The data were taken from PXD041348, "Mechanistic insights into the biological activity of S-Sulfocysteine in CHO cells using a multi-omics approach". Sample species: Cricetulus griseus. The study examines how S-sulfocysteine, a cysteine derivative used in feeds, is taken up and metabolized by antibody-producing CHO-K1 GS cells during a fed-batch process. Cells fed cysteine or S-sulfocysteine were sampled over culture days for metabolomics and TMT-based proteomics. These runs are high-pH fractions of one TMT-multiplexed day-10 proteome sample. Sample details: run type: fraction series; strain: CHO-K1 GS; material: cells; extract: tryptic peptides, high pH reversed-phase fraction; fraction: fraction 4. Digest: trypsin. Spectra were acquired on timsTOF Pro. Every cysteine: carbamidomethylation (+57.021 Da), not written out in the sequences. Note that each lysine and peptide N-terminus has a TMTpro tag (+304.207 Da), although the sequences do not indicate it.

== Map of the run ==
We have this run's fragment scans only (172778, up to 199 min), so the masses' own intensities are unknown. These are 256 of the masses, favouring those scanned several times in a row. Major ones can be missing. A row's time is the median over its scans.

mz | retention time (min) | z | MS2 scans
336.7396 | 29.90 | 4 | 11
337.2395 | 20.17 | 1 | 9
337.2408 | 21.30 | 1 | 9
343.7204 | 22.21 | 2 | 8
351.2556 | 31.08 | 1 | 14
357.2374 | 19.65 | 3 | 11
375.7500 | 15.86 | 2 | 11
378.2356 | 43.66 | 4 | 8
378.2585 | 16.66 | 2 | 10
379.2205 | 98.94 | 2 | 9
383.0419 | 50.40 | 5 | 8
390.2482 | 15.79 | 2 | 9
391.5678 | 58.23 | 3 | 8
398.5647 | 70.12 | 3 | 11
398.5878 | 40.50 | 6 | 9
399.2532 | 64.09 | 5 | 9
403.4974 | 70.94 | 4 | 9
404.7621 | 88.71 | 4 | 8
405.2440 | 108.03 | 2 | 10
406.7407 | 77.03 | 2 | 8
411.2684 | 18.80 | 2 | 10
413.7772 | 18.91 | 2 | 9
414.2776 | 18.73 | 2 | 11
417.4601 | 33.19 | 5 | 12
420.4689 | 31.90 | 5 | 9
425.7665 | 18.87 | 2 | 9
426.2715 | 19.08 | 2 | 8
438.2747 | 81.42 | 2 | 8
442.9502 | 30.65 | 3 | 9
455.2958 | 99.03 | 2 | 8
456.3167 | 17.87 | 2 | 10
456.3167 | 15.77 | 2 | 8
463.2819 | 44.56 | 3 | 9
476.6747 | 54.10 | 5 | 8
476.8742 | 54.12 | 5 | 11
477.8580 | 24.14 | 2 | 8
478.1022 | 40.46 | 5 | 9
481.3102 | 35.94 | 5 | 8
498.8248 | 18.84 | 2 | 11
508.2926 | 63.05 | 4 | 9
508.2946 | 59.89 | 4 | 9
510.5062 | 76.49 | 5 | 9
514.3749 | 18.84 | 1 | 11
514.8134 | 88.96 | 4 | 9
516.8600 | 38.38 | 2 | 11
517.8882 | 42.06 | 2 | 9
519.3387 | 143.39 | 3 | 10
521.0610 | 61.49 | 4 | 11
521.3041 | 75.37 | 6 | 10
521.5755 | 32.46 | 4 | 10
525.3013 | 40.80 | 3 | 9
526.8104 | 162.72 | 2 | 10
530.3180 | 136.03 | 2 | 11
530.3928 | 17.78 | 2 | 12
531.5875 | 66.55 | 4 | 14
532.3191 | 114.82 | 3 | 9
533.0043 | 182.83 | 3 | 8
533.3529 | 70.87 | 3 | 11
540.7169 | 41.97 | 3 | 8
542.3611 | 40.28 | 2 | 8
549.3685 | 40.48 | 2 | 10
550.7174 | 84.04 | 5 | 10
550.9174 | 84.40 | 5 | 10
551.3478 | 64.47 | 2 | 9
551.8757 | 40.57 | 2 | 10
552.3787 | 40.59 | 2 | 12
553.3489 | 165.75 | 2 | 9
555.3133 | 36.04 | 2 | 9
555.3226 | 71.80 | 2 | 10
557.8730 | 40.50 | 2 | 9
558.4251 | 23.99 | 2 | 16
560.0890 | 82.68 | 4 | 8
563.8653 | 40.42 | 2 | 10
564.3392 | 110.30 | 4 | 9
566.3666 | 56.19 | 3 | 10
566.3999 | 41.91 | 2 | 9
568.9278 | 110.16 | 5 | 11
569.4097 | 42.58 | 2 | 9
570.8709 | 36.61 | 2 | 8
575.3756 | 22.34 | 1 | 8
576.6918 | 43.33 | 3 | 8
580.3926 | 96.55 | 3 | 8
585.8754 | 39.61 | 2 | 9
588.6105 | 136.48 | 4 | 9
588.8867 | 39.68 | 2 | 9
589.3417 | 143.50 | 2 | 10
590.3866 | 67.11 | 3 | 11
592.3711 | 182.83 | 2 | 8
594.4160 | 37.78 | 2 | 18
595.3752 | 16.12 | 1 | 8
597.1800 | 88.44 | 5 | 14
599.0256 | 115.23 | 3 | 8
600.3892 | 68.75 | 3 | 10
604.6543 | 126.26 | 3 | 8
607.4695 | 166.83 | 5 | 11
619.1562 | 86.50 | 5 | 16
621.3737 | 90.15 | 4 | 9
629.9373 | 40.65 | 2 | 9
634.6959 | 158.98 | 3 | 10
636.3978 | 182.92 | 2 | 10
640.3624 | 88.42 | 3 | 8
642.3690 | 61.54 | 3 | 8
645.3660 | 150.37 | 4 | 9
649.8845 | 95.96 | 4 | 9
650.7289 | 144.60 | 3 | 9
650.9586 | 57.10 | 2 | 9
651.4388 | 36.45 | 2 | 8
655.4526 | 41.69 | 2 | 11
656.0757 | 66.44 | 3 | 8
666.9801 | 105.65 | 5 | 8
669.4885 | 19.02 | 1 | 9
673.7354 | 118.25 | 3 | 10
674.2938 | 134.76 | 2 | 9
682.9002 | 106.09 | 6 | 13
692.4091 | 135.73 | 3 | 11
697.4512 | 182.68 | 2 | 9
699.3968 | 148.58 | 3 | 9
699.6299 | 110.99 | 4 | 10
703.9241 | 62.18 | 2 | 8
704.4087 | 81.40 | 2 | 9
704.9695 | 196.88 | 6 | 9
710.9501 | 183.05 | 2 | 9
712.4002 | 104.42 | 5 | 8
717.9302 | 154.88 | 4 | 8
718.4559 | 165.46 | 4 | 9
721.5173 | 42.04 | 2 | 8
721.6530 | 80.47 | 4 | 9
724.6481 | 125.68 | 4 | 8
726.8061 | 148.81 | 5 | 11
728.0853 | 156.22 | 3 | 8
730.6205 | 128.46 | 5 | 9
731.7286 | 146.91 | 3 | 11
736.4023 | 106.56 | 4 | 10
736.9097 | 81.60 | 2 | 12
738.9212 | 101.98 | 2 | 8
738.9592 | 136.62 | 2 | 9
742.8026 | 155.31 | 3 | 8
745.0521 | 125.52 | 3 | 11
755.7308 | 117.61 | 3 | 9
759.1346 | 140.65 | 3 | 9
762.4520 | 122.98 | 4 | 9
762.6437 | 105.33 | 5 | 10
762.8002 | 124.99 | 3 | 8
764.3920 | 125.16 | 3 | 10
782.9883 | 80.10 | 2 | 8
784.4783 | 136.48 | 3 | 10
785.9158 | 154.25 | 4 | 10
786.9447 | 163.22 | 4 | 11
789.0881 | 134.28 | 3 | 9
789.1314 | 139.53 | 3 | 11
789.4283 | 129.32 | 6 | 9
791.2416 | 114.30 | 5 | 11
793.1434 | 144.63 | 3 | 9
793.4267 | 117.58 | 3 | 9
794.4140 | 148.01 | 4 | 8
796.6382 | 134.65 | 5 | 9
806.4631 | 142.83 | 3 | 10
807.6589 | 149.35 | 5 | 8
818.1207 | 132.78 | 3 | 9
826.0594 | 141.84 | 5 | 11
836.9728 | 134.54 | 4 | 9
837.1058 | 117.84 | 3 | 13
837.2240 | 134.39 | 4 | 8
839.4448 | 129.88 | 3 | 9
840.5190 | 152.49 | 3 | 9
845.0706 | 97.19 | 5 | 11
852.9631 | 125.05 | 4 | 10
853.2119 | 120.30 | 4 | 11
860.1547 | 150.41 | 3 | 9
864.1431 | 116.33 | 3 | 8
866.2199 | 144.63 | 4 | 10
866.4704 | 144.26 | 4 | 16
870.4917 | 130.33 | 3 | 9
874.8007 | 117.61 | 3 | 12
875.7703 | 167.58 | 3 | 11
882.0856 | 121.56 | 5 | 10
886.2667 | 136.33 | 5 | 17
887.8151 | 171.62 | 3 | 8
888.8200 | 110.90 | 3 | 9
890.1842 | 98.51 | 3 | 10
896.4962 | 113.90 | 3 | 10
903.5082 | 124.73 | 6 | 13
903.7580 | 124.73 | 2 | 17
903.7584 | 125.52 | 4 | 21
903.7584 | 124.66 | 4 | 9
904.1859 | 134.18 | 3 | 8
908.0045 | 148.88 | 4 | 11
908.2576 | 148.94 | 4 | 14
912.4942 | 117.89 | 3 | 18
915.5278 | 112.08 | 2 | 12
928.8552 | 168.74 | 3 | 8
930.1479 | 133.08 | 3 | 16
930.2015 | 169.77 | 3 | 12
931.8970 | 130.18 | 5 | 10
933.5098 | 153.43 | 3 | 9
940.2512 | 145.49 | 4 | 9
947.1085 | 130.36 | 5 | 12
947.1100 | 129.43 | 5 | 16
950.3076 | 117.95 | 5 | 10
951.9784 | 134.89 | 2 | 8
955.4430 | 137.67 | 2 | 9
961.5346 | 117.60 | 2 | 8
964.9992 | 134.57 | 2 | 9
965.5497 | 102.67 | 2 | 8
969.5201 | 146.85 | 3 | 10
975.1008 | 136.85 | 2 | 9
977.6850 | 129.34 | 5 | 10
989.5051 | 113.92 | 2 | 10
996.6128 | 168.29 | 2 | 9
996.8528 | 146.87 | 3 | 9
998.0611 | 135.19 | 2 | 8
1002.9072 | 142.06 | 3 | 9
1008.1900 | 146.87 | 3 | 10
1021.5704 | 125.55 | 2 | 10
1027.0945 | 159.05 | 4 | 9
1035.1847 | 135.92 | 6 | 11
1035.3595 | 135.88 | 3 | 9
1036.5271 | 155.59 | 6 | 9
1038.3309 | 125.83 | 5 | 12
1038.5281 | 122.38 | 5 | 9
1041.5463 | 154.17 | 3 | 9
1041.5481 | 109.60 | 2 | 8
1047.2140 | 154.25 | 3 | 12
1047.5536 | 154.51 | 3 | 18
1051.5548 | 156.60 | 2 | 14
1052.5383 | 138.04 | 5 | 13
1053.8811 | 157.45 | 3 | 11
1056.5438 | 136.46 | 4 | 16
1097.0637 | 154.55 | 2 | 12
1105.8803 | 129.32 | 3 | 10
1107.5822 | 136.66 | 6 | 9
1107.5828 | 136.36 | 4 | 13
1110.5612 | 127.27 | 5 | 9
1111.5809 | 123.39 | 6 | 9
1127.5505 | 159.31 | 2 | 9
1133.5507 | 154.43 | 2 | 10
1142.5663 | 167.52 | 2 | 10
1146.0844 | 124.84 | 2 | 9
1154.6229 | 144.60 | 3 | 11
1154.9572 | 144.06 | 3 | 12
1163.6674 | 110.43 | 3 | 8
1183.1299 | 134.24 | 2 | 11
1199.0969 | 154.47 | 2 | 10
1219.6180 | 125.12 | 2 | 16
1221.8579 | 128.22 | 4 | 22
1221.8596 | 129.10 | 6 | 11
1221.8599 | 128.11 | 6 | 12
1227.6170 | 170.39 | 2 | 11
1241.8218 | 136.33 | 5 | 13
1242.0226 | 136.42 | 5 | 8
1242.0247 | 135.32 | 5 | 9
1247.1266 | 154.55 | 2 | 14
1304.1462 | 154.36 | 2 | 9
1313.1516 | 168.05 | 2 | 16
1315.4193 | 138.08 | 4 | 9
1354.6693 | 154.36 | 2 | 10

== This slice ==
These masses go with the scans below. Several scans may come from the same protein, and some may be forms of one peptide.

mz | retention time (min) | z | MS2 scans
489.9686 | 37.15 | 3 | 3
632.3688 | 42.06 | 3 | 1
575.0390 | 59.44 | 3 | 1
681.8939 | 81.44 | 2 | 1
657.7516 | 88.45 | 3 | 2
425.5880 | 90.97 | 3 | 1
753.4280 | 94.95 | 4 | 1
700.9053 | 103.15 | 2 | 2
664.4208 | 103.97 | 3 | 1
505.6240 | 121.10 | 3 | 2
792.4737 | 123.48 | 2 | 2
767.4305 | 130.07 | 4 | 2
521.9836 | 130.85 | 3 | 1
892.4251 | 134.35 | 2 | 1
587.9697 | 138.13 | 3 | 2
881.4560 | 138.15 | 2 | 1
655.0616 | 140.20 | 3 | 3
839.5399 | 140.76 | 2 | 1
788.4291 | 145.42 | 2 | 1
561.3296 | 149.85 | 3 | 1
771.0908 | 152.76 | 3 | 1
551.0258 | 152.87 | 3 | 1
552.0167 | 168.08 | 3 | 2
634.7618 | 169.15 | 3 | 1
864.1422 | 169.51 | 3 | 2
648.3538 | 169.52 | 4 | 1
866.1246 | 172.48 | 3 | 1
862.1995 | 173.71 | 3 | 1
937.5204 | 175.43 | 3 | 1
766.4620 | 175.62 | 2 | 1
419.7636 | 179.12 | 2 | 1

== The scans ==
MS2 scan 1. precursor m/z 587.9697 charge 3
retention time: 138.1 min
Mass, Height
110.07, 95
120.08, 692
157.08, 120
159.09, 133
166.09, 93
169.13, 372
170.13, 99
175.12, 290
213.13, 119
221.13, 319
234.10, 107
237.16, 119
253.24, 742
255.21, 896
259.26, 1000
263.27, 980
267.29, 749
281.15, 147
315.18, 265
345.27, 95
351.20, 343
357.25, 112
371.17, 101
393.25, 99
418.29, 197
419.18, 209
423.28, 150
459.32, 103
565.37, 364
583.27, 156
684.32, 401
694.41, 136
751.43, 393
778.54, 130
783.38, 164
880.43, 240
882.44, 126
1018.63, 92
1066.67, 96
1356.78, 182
Shortlist: {"IFEGMPVTFTCR": "confident"}
Explained peaks: {"Imm-F": 120.08, "y1": 175.12, "b1": 418.29, "b2": 565.37, "y4": 583.27, "y5": 684.32, "b3": 694.41, "b4": 751.43, "y6": 783.38, "y7": 880.43}

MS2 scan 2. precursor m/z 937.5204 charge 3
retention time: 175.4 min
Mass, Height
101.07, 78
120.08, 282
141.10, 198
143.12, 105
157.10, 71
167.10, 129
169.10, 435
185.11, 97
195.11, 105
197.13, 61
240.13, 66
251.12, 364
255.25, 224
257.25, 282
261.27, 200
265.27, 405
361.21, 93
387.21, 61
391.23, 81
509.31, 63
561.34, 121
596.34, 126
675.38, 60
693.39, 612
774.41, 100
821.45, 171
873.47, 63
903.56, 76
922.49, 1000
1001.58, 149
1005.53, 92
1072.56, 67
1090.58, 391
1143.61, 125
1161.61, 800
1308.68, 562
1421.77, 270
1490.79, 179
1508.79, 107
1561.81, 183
Shortlist: {"FGPSQTPAAFLSALLPSQPPPVAVN": "probable"}
Explained peaks: {"Imm-F": 120.08, "int(PP)": 195.11, "int(PV)": 197.13, "int(PAA)": 240.13, "int(PPPV)": 391.23, "b2": 509.31, "int(PPPVAV)": 561.34, "y6": 596.34, "b4-H2O": 675.38, "b4": 693.39, "b5": 821.45, "b6": 922.49, "y10": 1005.53, "b8-H2O": 1072.56, "b8": 1090.58, "b9-H2O": 1143.61, "b9": 1161.61, "b10": 1308.68, "b11": 1421.77, "b12-H2O": 1490.79, "b12": 1508.79, "b13-H2O": 1561.81}

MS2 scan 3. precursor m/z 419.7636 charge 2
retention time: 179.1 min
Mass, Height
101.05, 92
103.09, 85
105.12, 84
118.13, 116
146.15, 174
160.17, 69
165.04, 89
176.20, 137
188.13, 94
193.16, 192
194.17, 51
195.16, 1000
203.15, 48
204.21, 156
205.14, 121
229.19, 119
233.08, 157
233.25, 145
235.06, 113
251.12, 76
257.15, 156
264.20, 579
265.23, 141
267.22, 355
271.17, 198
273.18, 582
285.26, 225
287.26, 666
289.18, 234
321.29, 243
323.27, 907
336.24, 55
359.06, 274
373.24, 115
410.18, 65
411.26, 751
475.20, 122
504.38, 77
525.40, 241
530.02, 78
Shortlist: none found

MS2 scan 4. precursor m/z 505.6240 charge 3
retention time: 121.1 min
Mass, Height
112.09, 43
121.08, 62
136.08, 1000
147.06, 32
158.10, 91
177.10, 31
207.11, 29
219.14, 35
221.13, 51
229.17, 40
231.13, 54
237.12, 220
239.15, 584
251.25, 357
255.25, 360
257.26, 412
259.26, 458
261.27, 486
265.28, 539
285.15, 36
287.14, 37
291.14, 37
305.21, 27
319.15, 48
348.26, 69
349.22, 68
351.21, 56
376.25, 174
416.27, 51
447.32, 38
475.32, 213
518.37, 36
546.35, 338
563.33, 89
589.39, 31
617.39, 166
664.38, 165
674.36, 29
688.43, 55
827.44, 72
Shortlist: {"AVAAAYTFLQR": "confident"}
Explained peaks: {"Imm-Y": 136.08, "whole tag": 305.21, "a1": 348.26, "b1": 376.25, "a2": 447.32, "b2": 475.32, "b3": 546.35, "y4": 563.33, "a4": 589.39, "b4": 617.39, "y5": 664.38, "b5": 688.43, "y6": 827.44}

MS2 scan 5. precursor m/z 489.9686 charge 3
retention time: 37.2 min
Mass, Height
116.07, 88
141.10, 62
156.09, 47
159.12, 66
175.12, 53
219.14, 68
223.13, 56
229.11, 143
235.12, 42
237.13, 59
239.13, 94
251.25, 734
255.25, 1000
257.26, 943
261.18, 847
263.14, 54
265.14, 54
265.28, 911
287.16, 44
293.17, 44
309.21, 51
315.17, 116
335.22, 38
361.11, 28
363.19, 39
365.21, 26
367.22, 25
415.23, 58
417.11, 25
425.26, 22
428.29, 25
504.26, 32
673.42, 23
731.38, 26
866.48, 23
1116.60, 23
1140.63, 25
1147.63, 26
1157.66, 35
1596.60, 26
Shortlist: {"KLNQNSR": "possible"}
Explained peaks: {"y1": 175.12, "y4": 504.26, "y6": 731.38}

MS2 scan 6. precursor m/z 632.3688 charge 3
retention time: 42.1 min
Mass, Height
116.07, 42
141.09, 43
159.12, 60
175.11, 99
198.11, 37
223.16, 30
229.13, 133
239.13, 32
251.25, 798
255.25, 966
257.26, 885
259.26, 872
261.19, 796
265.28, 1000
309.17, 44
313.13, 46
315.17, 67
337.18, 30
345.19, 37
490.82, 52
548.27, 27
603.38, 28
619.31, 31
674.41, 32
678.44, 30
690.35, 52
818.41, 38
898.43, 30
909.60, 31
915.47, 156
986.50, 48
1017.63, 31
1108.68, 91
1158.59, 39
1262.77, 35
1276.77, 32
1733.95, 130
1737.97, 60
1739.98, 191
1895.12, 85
Shortlist: {"KTAAPQAASSQAR": "probable"}
Explained peaks: {"y2-NH3": 229.13, "b4++": 490.82, "y5": 548.27, "b6++": 603.38, "y6": 619.31, "b8++": 674.41, "y7": 690.35, "y8": 818.41, "y9-NH3": 898.43, "b3": 909.60, "y9": 915.47, "y10": 986.50, "y12": 1158.59, "b7": 1276.77}

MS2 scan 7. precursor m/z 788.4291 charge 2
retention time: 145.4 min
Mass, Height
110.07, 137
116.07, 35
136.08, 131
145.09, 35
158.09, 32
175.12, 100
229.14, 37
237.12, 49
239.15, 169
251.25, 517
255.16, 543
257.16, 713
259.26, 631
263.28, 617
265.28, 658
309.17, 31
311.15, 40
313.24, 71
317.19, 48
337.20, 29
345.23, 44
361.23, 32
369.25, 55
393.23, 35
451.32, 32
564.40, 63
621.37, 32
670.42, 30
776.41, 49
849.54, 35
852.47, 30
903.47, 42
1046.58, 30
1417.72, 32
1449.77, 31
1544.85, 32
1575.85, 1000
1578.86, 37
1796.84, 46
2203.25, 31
Shortlist: {"ALAEYMTVFAR": "probable"}
Explained peaks: {"Imm-Y": 136.08, "y1-NH3": 158.09, "y1": 175.12, "y3": 393.23, "b5": 852.47, "precursor": 1575.85}

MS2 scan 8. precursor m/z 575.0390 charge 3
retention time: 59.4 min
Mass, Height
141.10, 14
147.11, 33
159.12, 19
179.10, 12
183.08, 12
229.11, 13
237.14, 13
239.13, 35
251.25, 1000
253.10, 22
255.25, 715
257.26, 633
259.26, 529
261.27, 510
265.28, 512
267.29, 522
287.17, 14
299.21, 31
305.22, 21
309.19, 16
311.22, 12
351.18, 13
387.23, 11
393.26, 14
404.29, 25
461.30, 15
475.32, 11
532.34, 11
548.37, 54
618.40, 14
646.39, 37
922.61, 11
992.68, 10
Shortlist: {"VAGNPKPK": "probable"}
Explained peaks: {"b1": 404.29, "b2": 475.32, "b3": 532.34, "y2": 548.37, "b4": 646.39}

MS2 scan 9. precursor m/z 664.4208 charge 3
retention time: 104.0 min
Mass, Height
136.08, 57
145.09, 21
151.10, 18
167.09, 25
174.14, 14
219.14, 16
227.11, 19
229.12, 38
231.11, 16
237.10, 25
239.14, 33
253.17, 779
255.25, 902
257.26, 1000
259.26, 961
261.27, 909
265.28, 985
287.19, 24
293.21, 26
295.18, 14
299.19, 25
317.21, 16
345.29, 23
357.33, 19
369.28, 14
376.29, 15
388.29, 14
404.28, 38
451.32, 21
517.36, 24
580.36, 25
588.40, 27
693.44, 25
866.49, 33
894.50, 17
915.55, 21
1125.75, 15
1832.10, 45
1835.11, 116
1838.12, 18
Shortlist: {"VLAYDKLEK": "probable"}
Explained peaks: {"Imm-Y": 136.08, "a1": 376.29, "b1": 404.28, "y1": 451.32, "b2": 517.36, "y2": 580.36, "b3": 588.40, "y3": 693.44, "b5": 866.49, "y4": 1125.75}

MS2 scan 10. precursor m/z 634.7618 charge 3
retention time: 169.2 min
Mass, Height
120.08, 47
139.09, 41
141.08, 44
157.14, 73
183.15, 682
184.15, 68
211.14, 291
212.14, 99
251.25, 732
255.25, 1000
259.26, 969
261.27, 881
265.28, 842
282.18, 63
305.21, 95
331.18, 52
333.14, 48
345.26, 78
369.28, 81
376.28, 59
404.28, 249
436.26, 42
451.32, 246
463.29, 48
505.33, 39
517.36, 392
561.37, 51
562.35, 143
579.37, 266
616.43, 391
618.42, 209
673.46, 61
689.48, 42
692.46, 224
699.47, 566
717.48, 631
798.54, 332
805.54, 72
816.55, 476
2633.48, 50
Shortlist: {"VLVTVPLAILQK": "confident"}
Explained peaks: {"int(PLA)": 282.18, "whole tag": 305.21, "a1": 376.28, "b1": 404.28, "y1": 451.32, "b2": 517.36, "y2-H2O": 561.37, "y2-NH3": 562.35, "y2": 579.37, "b3": 616.43, "a4": 689.48, "y3": 692.46, "b4-H2O": 699.47, "b4": 717.48, "b5-H2O": 798.54, "y4": 805.54, "b5": 816.55}

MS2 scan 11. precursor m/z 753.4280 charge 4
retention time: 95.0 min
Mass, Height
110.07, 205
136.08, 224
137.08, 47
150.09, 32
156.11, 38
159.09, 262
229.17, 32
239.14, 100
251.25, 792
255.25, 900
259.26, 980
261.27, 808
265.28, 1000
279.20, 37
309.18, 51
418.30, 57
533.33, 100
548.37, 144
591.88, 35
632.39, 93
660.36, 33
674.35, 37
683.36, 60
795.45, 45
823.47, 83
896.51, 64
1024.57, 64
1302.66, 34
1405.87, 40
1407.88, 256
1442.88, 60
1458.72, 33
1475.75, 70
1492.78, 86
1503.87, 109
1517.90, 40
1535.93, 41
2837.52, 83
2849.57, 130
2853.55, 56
Shortlist: {"LDVYTQWHQQPQTTKPK": "confident"}
Explained peaks: {"Imm-H": 110.07, "Imm-Y": 136.08, "Imm-W": 159.09, "b1": 418.30, "b2": 533.33, "y2": 548.37, "y5++": 591.88, "b3": 632.39, "b8++": 674.35, "b4": 795.45, "b5": 896.51, "b6": 1024.57, "y7": 1407.88, "b9-NH3": 1458.72, "b9": 1475.75, "y8-H2O": 1517.90, "y8": 1535.93}

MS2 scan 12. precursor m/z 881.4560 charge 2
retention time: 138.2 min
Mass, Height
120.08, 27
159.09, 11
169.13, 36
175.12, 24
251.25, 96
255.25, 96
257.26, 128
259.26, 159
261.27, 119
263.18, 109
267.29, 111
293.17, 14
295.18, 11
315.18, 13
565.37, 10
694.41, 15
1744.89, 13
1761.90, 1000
The same neutral mass as scan 1, in a different charge state and at about the same time. Shared peaks include that scan's b2, b3 and y1.
Shortlist: {"IFEGMPVTFTCR": "probable"}
Explained peaks: {"Imm-F": 120.08, "y1": 175.12, "b2": 565.37, "b3": 694.41, "precursor": 1761.90}

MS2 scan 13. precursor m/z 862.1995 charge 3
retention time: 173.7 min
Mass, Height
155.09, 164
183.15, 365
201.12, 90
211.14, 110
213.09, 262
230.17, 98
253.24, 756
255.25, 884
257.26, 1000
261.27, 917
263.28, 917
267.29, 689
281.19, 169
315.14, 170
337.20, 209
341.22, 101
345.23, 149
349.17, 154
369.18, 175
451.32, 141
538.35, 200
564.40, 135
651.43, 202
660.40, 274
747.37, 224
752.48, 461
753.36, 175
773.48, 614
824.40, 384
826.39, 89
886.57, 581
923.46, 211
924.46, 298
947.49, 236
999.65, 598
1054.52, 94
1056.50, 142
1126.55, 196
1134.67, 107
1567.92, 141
Shortlist: {"LNQLLLPLLQGPDITLSK": "confident"}
Explained peaks: {"y1": 451.32, "y2": 538.35, "y3": 651.43, "b3": 660.40, "y4": 752.48, "b4": 773.48, "b5": 886.57, "b6": 999.65, "y8": 1134.67, "y12-H2O": 1567.92}

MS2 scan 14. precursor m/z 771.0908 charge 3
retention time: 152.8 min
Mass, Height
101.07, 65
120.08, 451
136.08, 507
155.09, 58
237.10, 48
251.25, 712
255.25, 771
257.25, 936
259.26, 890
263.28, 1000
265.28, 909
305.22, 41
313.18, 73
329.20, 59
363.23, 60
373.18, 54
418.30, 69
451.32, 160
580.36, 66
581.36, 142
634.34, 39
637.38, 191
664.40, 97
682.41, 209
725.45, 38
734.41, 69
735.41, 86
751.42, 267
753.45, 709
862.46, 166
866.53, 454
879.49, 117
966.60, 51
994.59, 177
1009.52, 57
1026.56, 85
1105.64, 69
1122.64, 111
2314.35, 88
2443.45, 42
Shortlist: {"LYTALQQYFQNGEK": "confident"}
Explained peaks: {"Imm-Q": 101.07, "Imm-F": 120.08, "Imm-Y": 136.08, "whole tag": 305.22, "b1": 418.30, "y1": 451.32, "y2": 580.36, "b2": 581.36, "y3": 637.38, "b3-H2O": 664.40, "b3": 682.41, "a4": 725.45, "y4-NH3": 734.41, "y4": 751.42, "b4": 753.45, "y5-NH3": 862.46, "b5": 866.53, "y5": 879.49, "b6": 994.59, "y6-NH3": 1009.52, "y6": 1026.56, "b7-NH3": 1105.64, "b7": 1122.64}

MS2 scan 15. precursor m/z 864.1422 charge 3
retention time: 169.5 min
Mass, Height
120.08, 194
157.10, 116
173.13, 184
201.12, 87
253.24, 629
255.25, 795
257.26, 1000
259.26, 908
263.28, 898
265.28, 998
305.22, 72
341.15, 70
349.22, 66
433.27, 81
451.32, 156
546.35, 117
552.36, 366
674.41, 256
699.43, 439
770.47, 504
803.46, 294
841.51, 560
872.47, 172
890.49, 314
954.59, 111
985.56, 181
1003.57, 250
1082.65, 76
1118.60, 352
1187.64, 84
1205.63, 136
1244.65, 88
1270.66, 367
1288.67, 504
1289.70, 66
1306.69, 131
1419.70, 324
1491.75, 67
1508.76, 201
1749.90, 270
Shortlist: {"QLQESLDSTMAQLAAFTK": "confident"}
Explained peaks: {"Imm-F": 120.08, "int(SL)": 201.12, "b1": 433.27, "y1": 451.32, "b2": 546.35, "y2": 552.36, "b3": 674.41, "y3": 699.43, "y4": 770.47, "b4": 803.46, "y5": 841.51, "b5-H2O": 872.47, "b5": 890.49, "y6": 954.59, "b6-H2O": 985.56, "b6": 1003.57, "y7": 1082.65, "b7": 1118.60, "b8": 1205.63, "b9-H2O": 1288.67, "b9": 1306.69, "b10-H2O": 1419.70, "b11": 1508.76, "b13": 1749.90}

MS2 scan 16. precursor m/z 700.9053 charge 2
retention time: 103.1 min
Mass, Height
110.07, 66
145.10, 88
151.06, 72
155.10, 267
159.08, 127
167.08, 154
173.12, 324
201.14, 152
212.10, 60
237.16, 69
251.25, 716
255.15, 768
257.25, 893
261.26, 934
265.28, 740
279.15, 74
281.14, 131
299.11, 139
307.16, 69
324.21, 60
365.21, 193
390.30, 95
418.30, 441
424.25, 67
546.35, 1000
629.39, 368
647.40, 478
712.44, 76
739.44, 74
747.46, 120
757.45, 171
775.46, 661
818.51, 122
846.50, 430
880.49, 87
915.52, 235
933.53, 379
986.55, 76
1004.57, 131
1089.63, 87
Shortlist: no peptide assigned

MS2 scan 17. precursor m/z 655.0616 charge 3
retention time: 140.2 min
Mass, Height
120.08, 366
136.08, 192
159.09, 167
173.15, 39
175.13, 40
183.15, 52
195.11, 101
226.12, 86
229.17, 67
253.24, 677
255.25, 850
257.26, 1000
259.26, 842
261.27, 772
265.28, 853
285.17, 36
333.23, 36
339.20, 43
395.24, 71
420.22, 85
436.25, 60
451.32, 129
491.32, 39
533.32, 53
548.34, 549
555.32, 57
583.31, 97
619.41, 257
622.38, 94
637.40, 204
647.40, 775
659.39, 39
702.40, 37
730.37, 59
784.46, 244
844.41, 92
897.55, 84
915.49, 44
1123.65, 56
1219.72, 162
Shortlist: {"VSGVPPPQIFWK": "confident"}
Explained peaks: {"Imm-F": 120.08, "Imm-W": 159.09, "int(PQI)": 339.20, "int(PPPQ)": 420.22, "y1": 451.32, "b2": 491.32, "b3": 548.34, "a4": 619.41, "y2": 637.40, "b4": 647.40, "y3": 784.46, "y4": 897.55, "y7": 1219.72}

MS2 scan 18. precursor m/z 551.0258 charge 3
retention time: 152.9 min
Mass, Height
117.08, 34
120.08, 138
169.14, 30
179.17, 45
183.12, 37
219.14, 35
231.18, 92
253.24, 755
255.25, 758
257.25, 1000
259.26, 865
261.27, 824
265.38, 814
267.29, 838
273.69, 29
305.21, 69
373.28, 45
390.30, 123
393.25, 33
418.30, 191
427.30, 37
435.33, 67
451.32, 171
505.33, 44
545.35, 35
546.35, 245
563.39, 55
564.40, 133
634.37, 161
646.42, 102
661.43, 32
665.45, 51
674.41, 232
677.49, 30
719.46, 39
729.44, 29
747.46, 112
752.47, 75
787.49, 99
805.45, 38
Shortlist: {"VTELVQILK": "probable"}
Explained peaks: {"whole tag": 305.21, "y1": 451.32, "b2": 505.33, "precursor-NH3+++": 545.35, "y2": 564.40, "b3": 634.37, "y3": 677.49, "a4": 719.46, "b4": 747.46}

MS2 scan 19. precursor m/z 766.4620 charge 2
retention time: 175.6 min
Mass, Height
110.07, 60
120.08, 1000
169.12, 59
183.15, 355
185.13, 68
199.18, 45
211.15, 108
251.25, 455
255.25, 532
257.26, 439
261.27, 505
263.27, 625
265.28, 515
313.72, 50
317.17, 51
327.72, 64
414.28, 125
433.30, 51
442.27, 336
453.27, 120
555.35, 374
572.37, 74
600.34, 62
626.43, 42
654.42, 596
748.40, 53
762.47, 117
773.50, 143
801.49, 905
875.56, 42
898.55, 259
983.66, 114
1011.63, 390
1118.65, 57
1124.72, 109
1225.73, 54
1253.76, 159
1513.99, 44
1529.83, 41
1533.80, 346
Shortlist: {"HLVFPLLEFL": "confident"}
Explained peaks: {"Imm-H": 110.07, "Imm-F": 120.08, "int(PL-CO)": 183.15, "int(PL)": 211.15, "a1": 414.28, "b1": 442.27, "int(PLLE)": 453.27, "b2": 555.35, "int(PLLEF)": 600.34, "a3": 626.43, "b3": 654.42, "a4": 773.50, "b4": 801.49, "b5": 898.55, "b6": 1011.63, "b7": 1124.72, "b8": 1253.76}

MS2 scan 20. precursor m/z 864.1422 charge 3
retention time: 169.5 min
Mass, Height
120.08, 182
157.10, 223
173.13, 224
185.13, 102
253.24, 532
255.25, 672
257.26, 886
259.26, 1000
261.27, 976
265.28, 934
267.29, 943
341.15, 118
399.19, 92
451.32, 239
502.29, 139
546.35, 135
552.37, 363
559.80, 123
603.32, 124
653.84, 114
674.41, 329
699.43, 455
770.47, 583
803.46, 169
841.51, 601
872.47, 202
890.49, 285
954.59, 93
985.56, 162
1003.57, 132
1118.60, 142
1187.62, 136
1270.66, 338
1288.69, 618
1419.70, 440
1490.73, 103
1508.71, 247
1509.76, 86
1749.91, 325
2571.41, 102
Same precursor as scan 15 and at about the same time. Shared peaks include scan 15's b7, b13, y1, y2, y3, y4, y5 and y6.
Shortlist: {"QLQESLDSTMAQLAAFTK": "confident"}
Explained peaks: {"Imm-F": 120.08, "y1": 451.32, "b2": 546.35, "y2": 552.37, "b3": 674.41, "y3": 699.43, "y4": 770.47, "b4": 803.46, "y5": 841.51, "b5-H2O": 872.47, "b5": 890.49, "y6": 954.59, "b6-H2O": 985.56, "b6": 1003.57, "b7": 1118.60, "b8-H2O": 1187.62, "b10-H2O": 1419.70, "b11-H2O": 1490.73, "b13": 1749.91}

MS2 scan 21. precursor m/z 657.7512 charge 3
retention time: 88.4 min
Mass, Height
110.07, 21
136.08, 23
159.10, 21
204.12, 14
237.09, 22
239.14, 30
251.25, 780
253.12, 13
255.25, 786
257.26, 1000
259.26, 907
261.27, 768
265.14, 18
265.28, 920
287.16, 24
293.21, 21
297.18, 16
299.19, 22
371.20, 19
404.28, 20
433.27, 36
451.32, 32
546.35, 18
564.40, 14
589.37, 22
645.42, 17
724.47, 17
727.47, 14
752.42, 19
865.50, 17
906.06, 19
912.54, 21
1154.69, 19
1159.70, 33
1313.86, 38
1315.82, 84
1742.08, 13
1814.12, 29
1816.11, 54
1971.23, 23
Shortlist: {"QIVSNLEKK": "possible", "QLVSNLEKK": "unlikely"}
I/L variants: identical fragment masses.
Explained peaks (best match): {"b1": 433.27, "y1": 451.32, "b2": 546.35, "b3": 645.42, "precursor": 1971.23}

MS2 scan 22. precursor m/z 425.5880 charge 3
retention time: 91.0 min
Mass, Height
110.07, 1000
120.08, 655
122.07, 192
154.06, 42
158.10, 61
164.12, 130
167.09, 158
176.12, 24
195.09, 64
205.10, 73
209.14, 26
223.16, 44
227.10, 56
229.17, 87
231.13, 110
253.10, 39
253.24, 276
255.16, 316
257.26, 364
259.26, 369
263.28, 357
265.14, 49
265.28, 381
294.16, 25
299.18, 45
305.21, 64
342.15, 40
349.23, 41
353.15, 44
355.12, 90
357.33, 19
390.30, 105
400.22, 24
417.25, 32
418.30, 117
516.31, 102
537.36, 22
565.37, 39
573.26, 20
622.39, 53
Shortlist: {"LFGHVLER": "probable"}
Explained peaks: {"Imm-H": 110.07, "Imm-F": 120.08, "whole tag": 305.21, "int(FGH)": 342.15, "a1": 390.30, "y3-NH3": 400.22, "y3": 417.25, "b1": 418.30, "y4": 516.31, "a2": 537.36, "b2": 565.37, "b3": 622.39}

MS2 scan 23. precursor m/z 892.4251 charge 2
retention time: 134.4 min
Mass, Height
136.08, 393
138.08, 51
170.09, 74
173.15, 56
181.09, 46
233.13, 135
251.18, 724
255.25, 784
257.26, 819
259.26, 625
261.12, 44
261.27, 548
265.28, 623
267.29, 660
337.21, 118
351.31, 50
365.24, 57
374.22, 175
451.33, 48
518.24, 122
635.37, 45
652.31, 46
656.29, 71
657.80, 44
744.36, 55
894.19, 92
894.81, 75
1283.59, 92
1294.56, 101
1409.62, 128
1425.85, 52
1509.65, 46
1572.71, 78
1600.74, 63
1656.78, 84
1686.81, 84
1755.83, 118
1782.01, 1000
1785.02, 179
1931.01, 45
Shortlist: no reliable match

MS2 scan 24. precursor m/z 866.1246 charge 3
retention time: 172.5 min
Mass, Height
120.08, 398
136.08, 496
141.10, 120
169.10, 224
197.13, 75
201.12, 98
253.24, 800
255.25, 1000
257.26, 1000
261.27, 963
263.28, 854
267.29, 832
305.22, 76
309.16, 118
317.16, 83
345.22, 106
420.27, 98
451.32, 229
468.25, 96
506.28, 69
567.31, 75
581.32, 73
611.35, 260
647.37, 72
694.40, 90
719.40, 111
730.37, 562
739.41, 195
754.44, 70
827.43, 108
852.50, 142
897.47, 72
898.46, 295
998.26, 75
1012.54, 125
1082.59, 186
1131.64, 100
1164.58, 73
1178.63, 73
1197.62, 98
Shortlist: {"DFYPAIADLFAESLQCK": "confident"}
Explained peaks: {"Imm-F": 120.08, "whole tag": 305.22, "y1": 451.32, "int(PAIAD)": 468.25, "b2": 567.31, "y2": 611.35, "b3": 730.37, "y3": 739.41, "b4": 827.43, "y4": 852.50, "b5": 898.46, "b7": 1082.59, "b8": 1197.62}

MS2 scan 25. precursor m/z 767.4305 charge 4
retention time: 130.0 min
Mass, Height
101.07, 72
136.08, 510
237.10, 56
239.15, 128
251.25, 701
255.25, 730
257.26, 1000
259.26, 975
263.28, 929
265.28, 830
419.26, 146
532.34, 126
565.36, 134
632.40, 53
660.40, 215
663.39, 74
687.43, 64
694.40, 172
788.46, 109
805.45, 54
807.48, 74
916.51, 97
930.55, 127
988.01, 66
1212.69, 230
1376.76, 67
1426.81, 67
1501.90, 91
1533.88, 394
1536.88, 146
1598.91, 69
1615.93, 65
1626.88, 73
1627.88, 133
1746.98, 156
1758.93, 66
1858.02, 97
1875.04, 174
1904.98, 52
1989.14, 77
Shortlist: {"NLQQQYLQMNQEVTNLRPLK": "confident"}
Explained peaks: {"Imm-Q": 101.07, "Imm-Y": 136.08, "b1": 419.26, "b2": 532.34, "a3": 632.40, "b3": 660.40, "y14+++": 663.39, "y9++": 687.43, "b4": 788.46, "b5": 916.51, "y10": 1501.90, "y11-NH3": 1598.91, "y11": 1615.93, "y12": 1746.98, "y13-NH3": 1858.02, "y13": 1875.04}

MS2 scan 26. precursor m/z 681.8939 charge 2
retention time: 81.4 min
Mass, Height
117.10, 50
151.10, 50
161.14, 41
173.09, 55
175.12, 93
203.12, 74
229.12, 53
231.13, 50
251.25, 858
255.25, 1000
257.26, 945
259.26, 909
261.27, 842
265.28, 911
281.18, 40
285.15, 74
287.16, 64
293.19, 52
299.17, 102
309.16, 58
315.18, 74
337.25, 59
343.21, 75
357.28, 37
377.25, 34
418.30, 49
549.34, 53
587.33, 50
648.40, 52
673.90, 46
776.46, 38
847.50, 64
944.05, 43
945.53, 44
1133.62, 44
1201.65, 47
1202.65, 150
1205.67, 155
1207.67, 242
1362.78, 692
Shortlist: {"LMVQAVNQR": "probable"}
Explained peaks: {"y1": 175.12, "b1": 418.30, "b2": 549.34, "y5": 587.33, "b3": 648.40, "b4": 776.46, "b5": 847.50, "precursor": 1362.78}

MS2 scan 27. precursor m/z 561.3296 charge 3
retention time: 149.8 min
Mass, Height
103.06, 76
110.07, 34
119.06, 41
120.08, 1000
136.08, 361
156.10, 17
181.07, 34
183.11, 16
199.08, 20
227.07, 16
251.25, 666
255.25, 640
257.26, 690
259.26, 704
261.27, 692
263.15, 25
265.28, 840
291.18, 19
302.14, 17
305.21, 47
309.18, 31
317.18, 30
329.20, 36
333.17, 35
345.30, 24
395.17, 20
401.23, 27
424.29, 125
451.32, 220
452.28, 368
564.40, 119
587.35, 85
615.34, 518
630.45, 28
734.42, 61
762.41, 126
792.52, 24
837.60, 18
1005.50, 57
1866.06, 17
Shortlist: {"FYFQDLIK": "confident"}
Explained peaks: {"Imm-F": 120.08, "Imm-Y": 136.08, "whole tag": 305.21, "a1": 424.29, "y1": 451.32, "b1": 452.28, "y2": 564.40, "a2": 587.35, "b2": 615.34, "a3": 734.42, "b3": 762.41, "y4": 792.52, "b5": 1005.50}

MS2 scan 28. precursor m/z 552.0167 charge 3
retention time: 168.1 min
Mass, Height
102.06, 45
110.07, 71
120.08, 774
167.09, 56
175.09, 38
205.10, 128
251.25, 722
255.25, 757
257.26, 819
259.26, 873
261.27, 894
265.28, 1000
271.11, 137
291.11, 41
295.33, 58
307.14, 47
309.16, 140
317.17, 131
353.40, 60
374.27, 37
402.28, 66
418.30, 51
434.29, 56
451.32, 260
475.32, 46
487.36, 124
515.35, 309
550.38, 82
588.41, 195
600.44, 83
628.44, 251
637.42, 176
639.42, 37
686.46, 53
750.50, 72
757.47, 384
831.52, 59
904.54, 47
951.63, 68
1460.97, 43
Shortlist: {"PLLEFLSVK": "confident"}
Explained peaks: {"Imm-E": 102.06, "Imm-F": 120.08, "a1": 374.27, "y1-NH3": 434.29, "y1": 451.32, "a2": 487.36, "b2": 515.35, "y2": 550.38, "a3": 600.44, "b3": 628.44, "y3": 637.42, "y4": 750.50, "b4": 757.47, "b5": 904.54}

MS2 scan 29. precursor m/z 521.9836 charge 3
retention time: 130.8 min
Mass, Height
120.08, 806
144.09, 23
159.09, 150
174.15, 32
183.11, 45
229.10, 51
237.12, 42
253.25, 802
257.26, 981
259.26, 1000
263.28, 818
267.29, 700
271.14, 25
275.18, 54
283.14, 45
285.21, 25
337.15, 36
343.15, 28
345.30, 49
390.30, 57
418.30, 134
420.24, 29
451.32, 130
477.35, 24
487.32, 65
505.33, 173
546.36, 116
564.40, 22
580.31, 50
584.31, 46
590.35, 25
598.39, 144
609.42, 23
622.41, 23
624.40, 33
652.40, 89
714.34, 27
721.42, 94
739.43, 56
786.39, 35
Shortlist: {"LSFSQVFK": "confident"}
Explained peaks: {"Imm-F": 120.08, "a1": 390.30, "b1": 418.30, "y1": 451.32, "b2-H2O": 487.32, "b2": 505.33, "y2": 598.39, "a3": 624.40, "b3": 652.40, "b4-H2O": 721.42, "b4": 739.43}

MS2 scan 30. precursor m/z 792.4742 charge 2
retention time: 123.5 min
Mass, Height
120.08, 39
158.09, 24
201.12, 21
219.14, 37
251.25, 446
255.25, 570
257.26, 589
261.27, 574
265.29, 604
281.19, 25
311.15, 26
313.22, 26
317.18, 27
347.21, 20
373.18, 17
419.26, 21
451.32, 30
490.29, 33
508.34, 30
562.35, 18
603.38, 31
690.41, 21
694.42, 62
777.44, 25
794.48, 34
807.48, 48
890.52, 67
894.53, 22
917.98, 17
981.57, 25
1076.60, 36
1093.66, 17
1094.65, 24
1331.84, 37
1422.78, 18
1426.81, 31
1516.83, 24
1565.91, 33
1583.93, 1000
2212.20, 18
Shortlist: {"NALSSLWGK": "probable"}
Explained peaks: {"b1": 419.26, "y1": 451.32, "b2": 490.29, "y2": 508.34, "b3": 603.38, "b4": 690.41, "y3": 694.42, "b5": 777.44, "b6": 890.52, "y5": 894.53, "y6": 981.57, "b7": 1076.60, "y7": 1094.65, "precursor": 1583.93}

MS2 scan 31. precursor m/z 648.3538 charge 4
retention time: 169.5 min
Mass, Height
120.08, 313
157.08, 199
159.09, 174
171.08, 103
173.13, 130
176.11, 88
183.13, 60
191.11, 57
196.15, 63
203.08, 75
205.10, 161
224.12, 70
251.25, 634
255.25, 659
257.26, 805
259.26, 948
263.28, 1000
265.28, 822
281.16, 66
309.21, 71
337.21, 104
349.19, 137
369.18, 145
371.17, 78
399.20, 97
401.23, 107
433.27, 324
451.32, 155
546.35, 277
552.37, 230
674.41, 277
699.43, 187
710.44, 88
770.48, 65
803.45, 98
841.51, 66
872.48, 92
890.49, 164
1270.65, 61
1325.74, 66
The same neutral mass as scan 15, in a different charge state and at about the same time. Shared peaks include scan 15's b3, b4, b5, y1, y2, y3, y4 and y5.
Shortlist: {"QLQESLDSTMAQLAAFTK": "confident"}
Explained peaks: {"Imm-F": 120.08, "b1": 433.27, "y1": 451.32, "b2": 546.35, "y2": 552.37, "b3": 674.41, "y3": 699.43, "y4": 770.48, "b4": 803.45, "y5": 841.51, "b5-H2O": 872.48, "b5": 890.49}

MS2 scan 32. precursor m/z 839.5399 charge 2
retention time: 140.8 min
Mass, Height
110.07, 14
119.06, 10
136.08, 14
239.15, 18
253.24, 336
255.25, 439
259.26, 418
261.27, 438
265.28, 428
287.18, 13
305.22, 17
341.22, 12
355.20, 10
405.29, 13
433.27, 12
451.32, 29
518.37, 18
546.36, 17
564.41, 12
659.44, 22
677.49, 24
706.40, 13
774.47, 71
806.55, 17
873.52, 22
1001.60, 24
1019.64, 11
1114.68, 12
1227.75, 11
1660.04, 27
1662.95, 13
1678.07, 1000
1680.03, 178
Shortlist: {"QLLDVQLLK": "probable"}
Explained peaks: {"whole tag": 305.22, "b1": 433.27, "y1": 451.32, "a2": 518.37, "b2": 546.36, "y2": 564.41, "b3": 659.44, "y3": 677.49, "b4": 774.47, "b6": 1001.60, "y6": 1019.64, "b7": 1114.68, "b8": 1227.75, "precursor": 1678.07}

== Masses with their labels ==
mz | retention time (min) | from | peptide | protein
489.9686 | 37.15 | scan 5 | KLNQNSR (uncertain) | Eif3e, if the peptide is right
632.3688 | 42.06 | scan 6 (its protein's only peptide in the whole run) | KTAAPQAASSQAR | Mboat7 (rests on one peptide)
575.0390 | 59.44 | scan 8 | VAGNPKPK | Palladin (A0A8C2QF18)
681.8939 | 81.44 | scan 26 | LMVQAVNQR | Palladin (A0A8C2QF18)
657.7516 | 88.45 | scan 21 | QIVSNLEKK (I or L uncertain) | Myh10
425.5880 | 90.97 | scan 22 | LFGHVLER | Junction plakoglobin (G3HLU9)
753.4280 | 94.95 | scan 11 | LDVYTQWHQQPQTTKPK | Palladin (A0A8C2QF18)
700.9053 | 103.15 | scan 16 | unlabelled | -
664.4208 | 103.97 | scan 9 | VLAYDKLEK | Myh10
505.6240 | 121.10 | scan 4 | AVAAAYTFLQR | Junction plakoglobin (G3HLU9)
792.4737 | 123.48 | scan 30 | NALSSLWGK | Eif3e
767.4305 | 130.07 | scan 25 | NLQQQYLQMNQEVTNLRPLK | Golgin subfamily B member 1-like isoform 2 (A0A061I3D6)
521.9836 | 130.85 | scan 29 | LSFSQVFK | Anaphase-promoting complex subunit 5 (G3H244)
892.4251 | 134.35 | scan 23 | unlabelled | -
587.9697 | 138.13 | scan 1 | IFEGMPVTFTCR | Palladin (A0A8C2QF18)
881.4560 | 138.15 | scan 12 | IFEGMPVTFTCR | Palladin (A0A8C2QF18)
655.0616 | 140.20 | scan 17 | VSGVPPPQIFWK | Palladin (A0A8C2QF18)
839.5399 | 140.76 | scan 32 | QLLDVQLLK | Golgin subfamily B member 1-like isoform 2 (A0A061I3D6)
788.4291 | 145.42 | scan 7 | ALAEYMTVFAR | Junction plakoglobin (G3HLU9)
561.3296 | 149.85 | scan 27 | FYFQDLIK | Anaphase-promoting complex subunit 5 (G3H244)
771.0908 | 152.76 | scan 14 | LYTALQQYFQNGEK | Anaphase-promoting complex subunit 5 (G3H244)
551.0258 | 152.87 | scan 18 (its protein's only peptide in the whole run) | VTELVQILK | Ddx28 (rests on one peptide)
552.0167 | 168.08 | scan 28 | PLLEFLSVK | Eif3e
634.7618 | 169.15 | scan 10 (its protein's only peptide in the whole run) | VLVTVPLAILQK | Kdm1b (rests on one peptide)
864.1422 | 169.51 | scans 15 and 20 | QLQESLDSTMAQLAAFTK | Golgin subfamily B member 1-like isoform 2 (A0A061I3D6)
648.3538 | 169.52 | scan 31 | QLQESLDSTMAQLAAFTK | Golgin subfamily B member 1-like isoform 2 (A0A061I3D6)
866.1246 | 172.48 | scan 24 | DFYPAIADLFAESLQCK | Junction plakoglobin (G3HLU9)
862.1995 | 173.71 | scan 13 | LNQLLLPLLQGPDITLSK | Anaphase-promoting complex subunit 5 (G3H244)
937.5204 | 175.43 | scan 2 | FGPSQTPAAFLSALLPSQPPPVAVN | Palladin (A0A8C2QF18)
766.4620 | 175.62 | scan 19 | HLVFPLLEFL | Eif3e
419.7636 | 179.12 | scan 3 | unlabelled | -

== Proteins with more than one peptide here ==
- Scans 1, 2, 8, 11, 12, 17 and 26: 6 peptides of Palladin (LOC100762600, A0A8C2QF18). These scans cover residues 852-876, 1037-1056, 1115-1123, 1282-1293 and 1348-1364 of its 1408 residues.
- Scans 4, 7, 22 and 24: 4 peptides of Junction plakoglobin (I79_011694, G3HLU9). These scans cover residues 64-71, 120-130, 189-199 and 215-231 of its 1148 residues.
- Scans 9 and 21: 2 peptides of Myosin-10 (Myh10, A0A8C2MF92). These scans cover residues 1443-1451 and 1472-1480 of its 2007 residues.
- Scans 13, 14, 27 and 29: 4 peptides of Anaphase-promoting complex subunit 5 (I79_004289, G3H244). These scans cover residues 48-65, 134-155 and 982-989 of its 1188 residues.
- Scans 15, 20, 25, 31 and 32: 3 peptides of Golgin subfamily B member 1-like isoform 2 (H671_4g12846, A0A061I3D6). These scans cover residues 2916-2933, 3294-3302 and 3629-3648 of its 3983 residues.
- Scans 19, 28 and 30: 3 peptides of Eukaryotic translation initiation factor 3 subunit E (Eif3e, A0A8C2LQW5). These scans cover residues 17-29 and 164-172 of its 445 residues. Scan 5 may belong here too.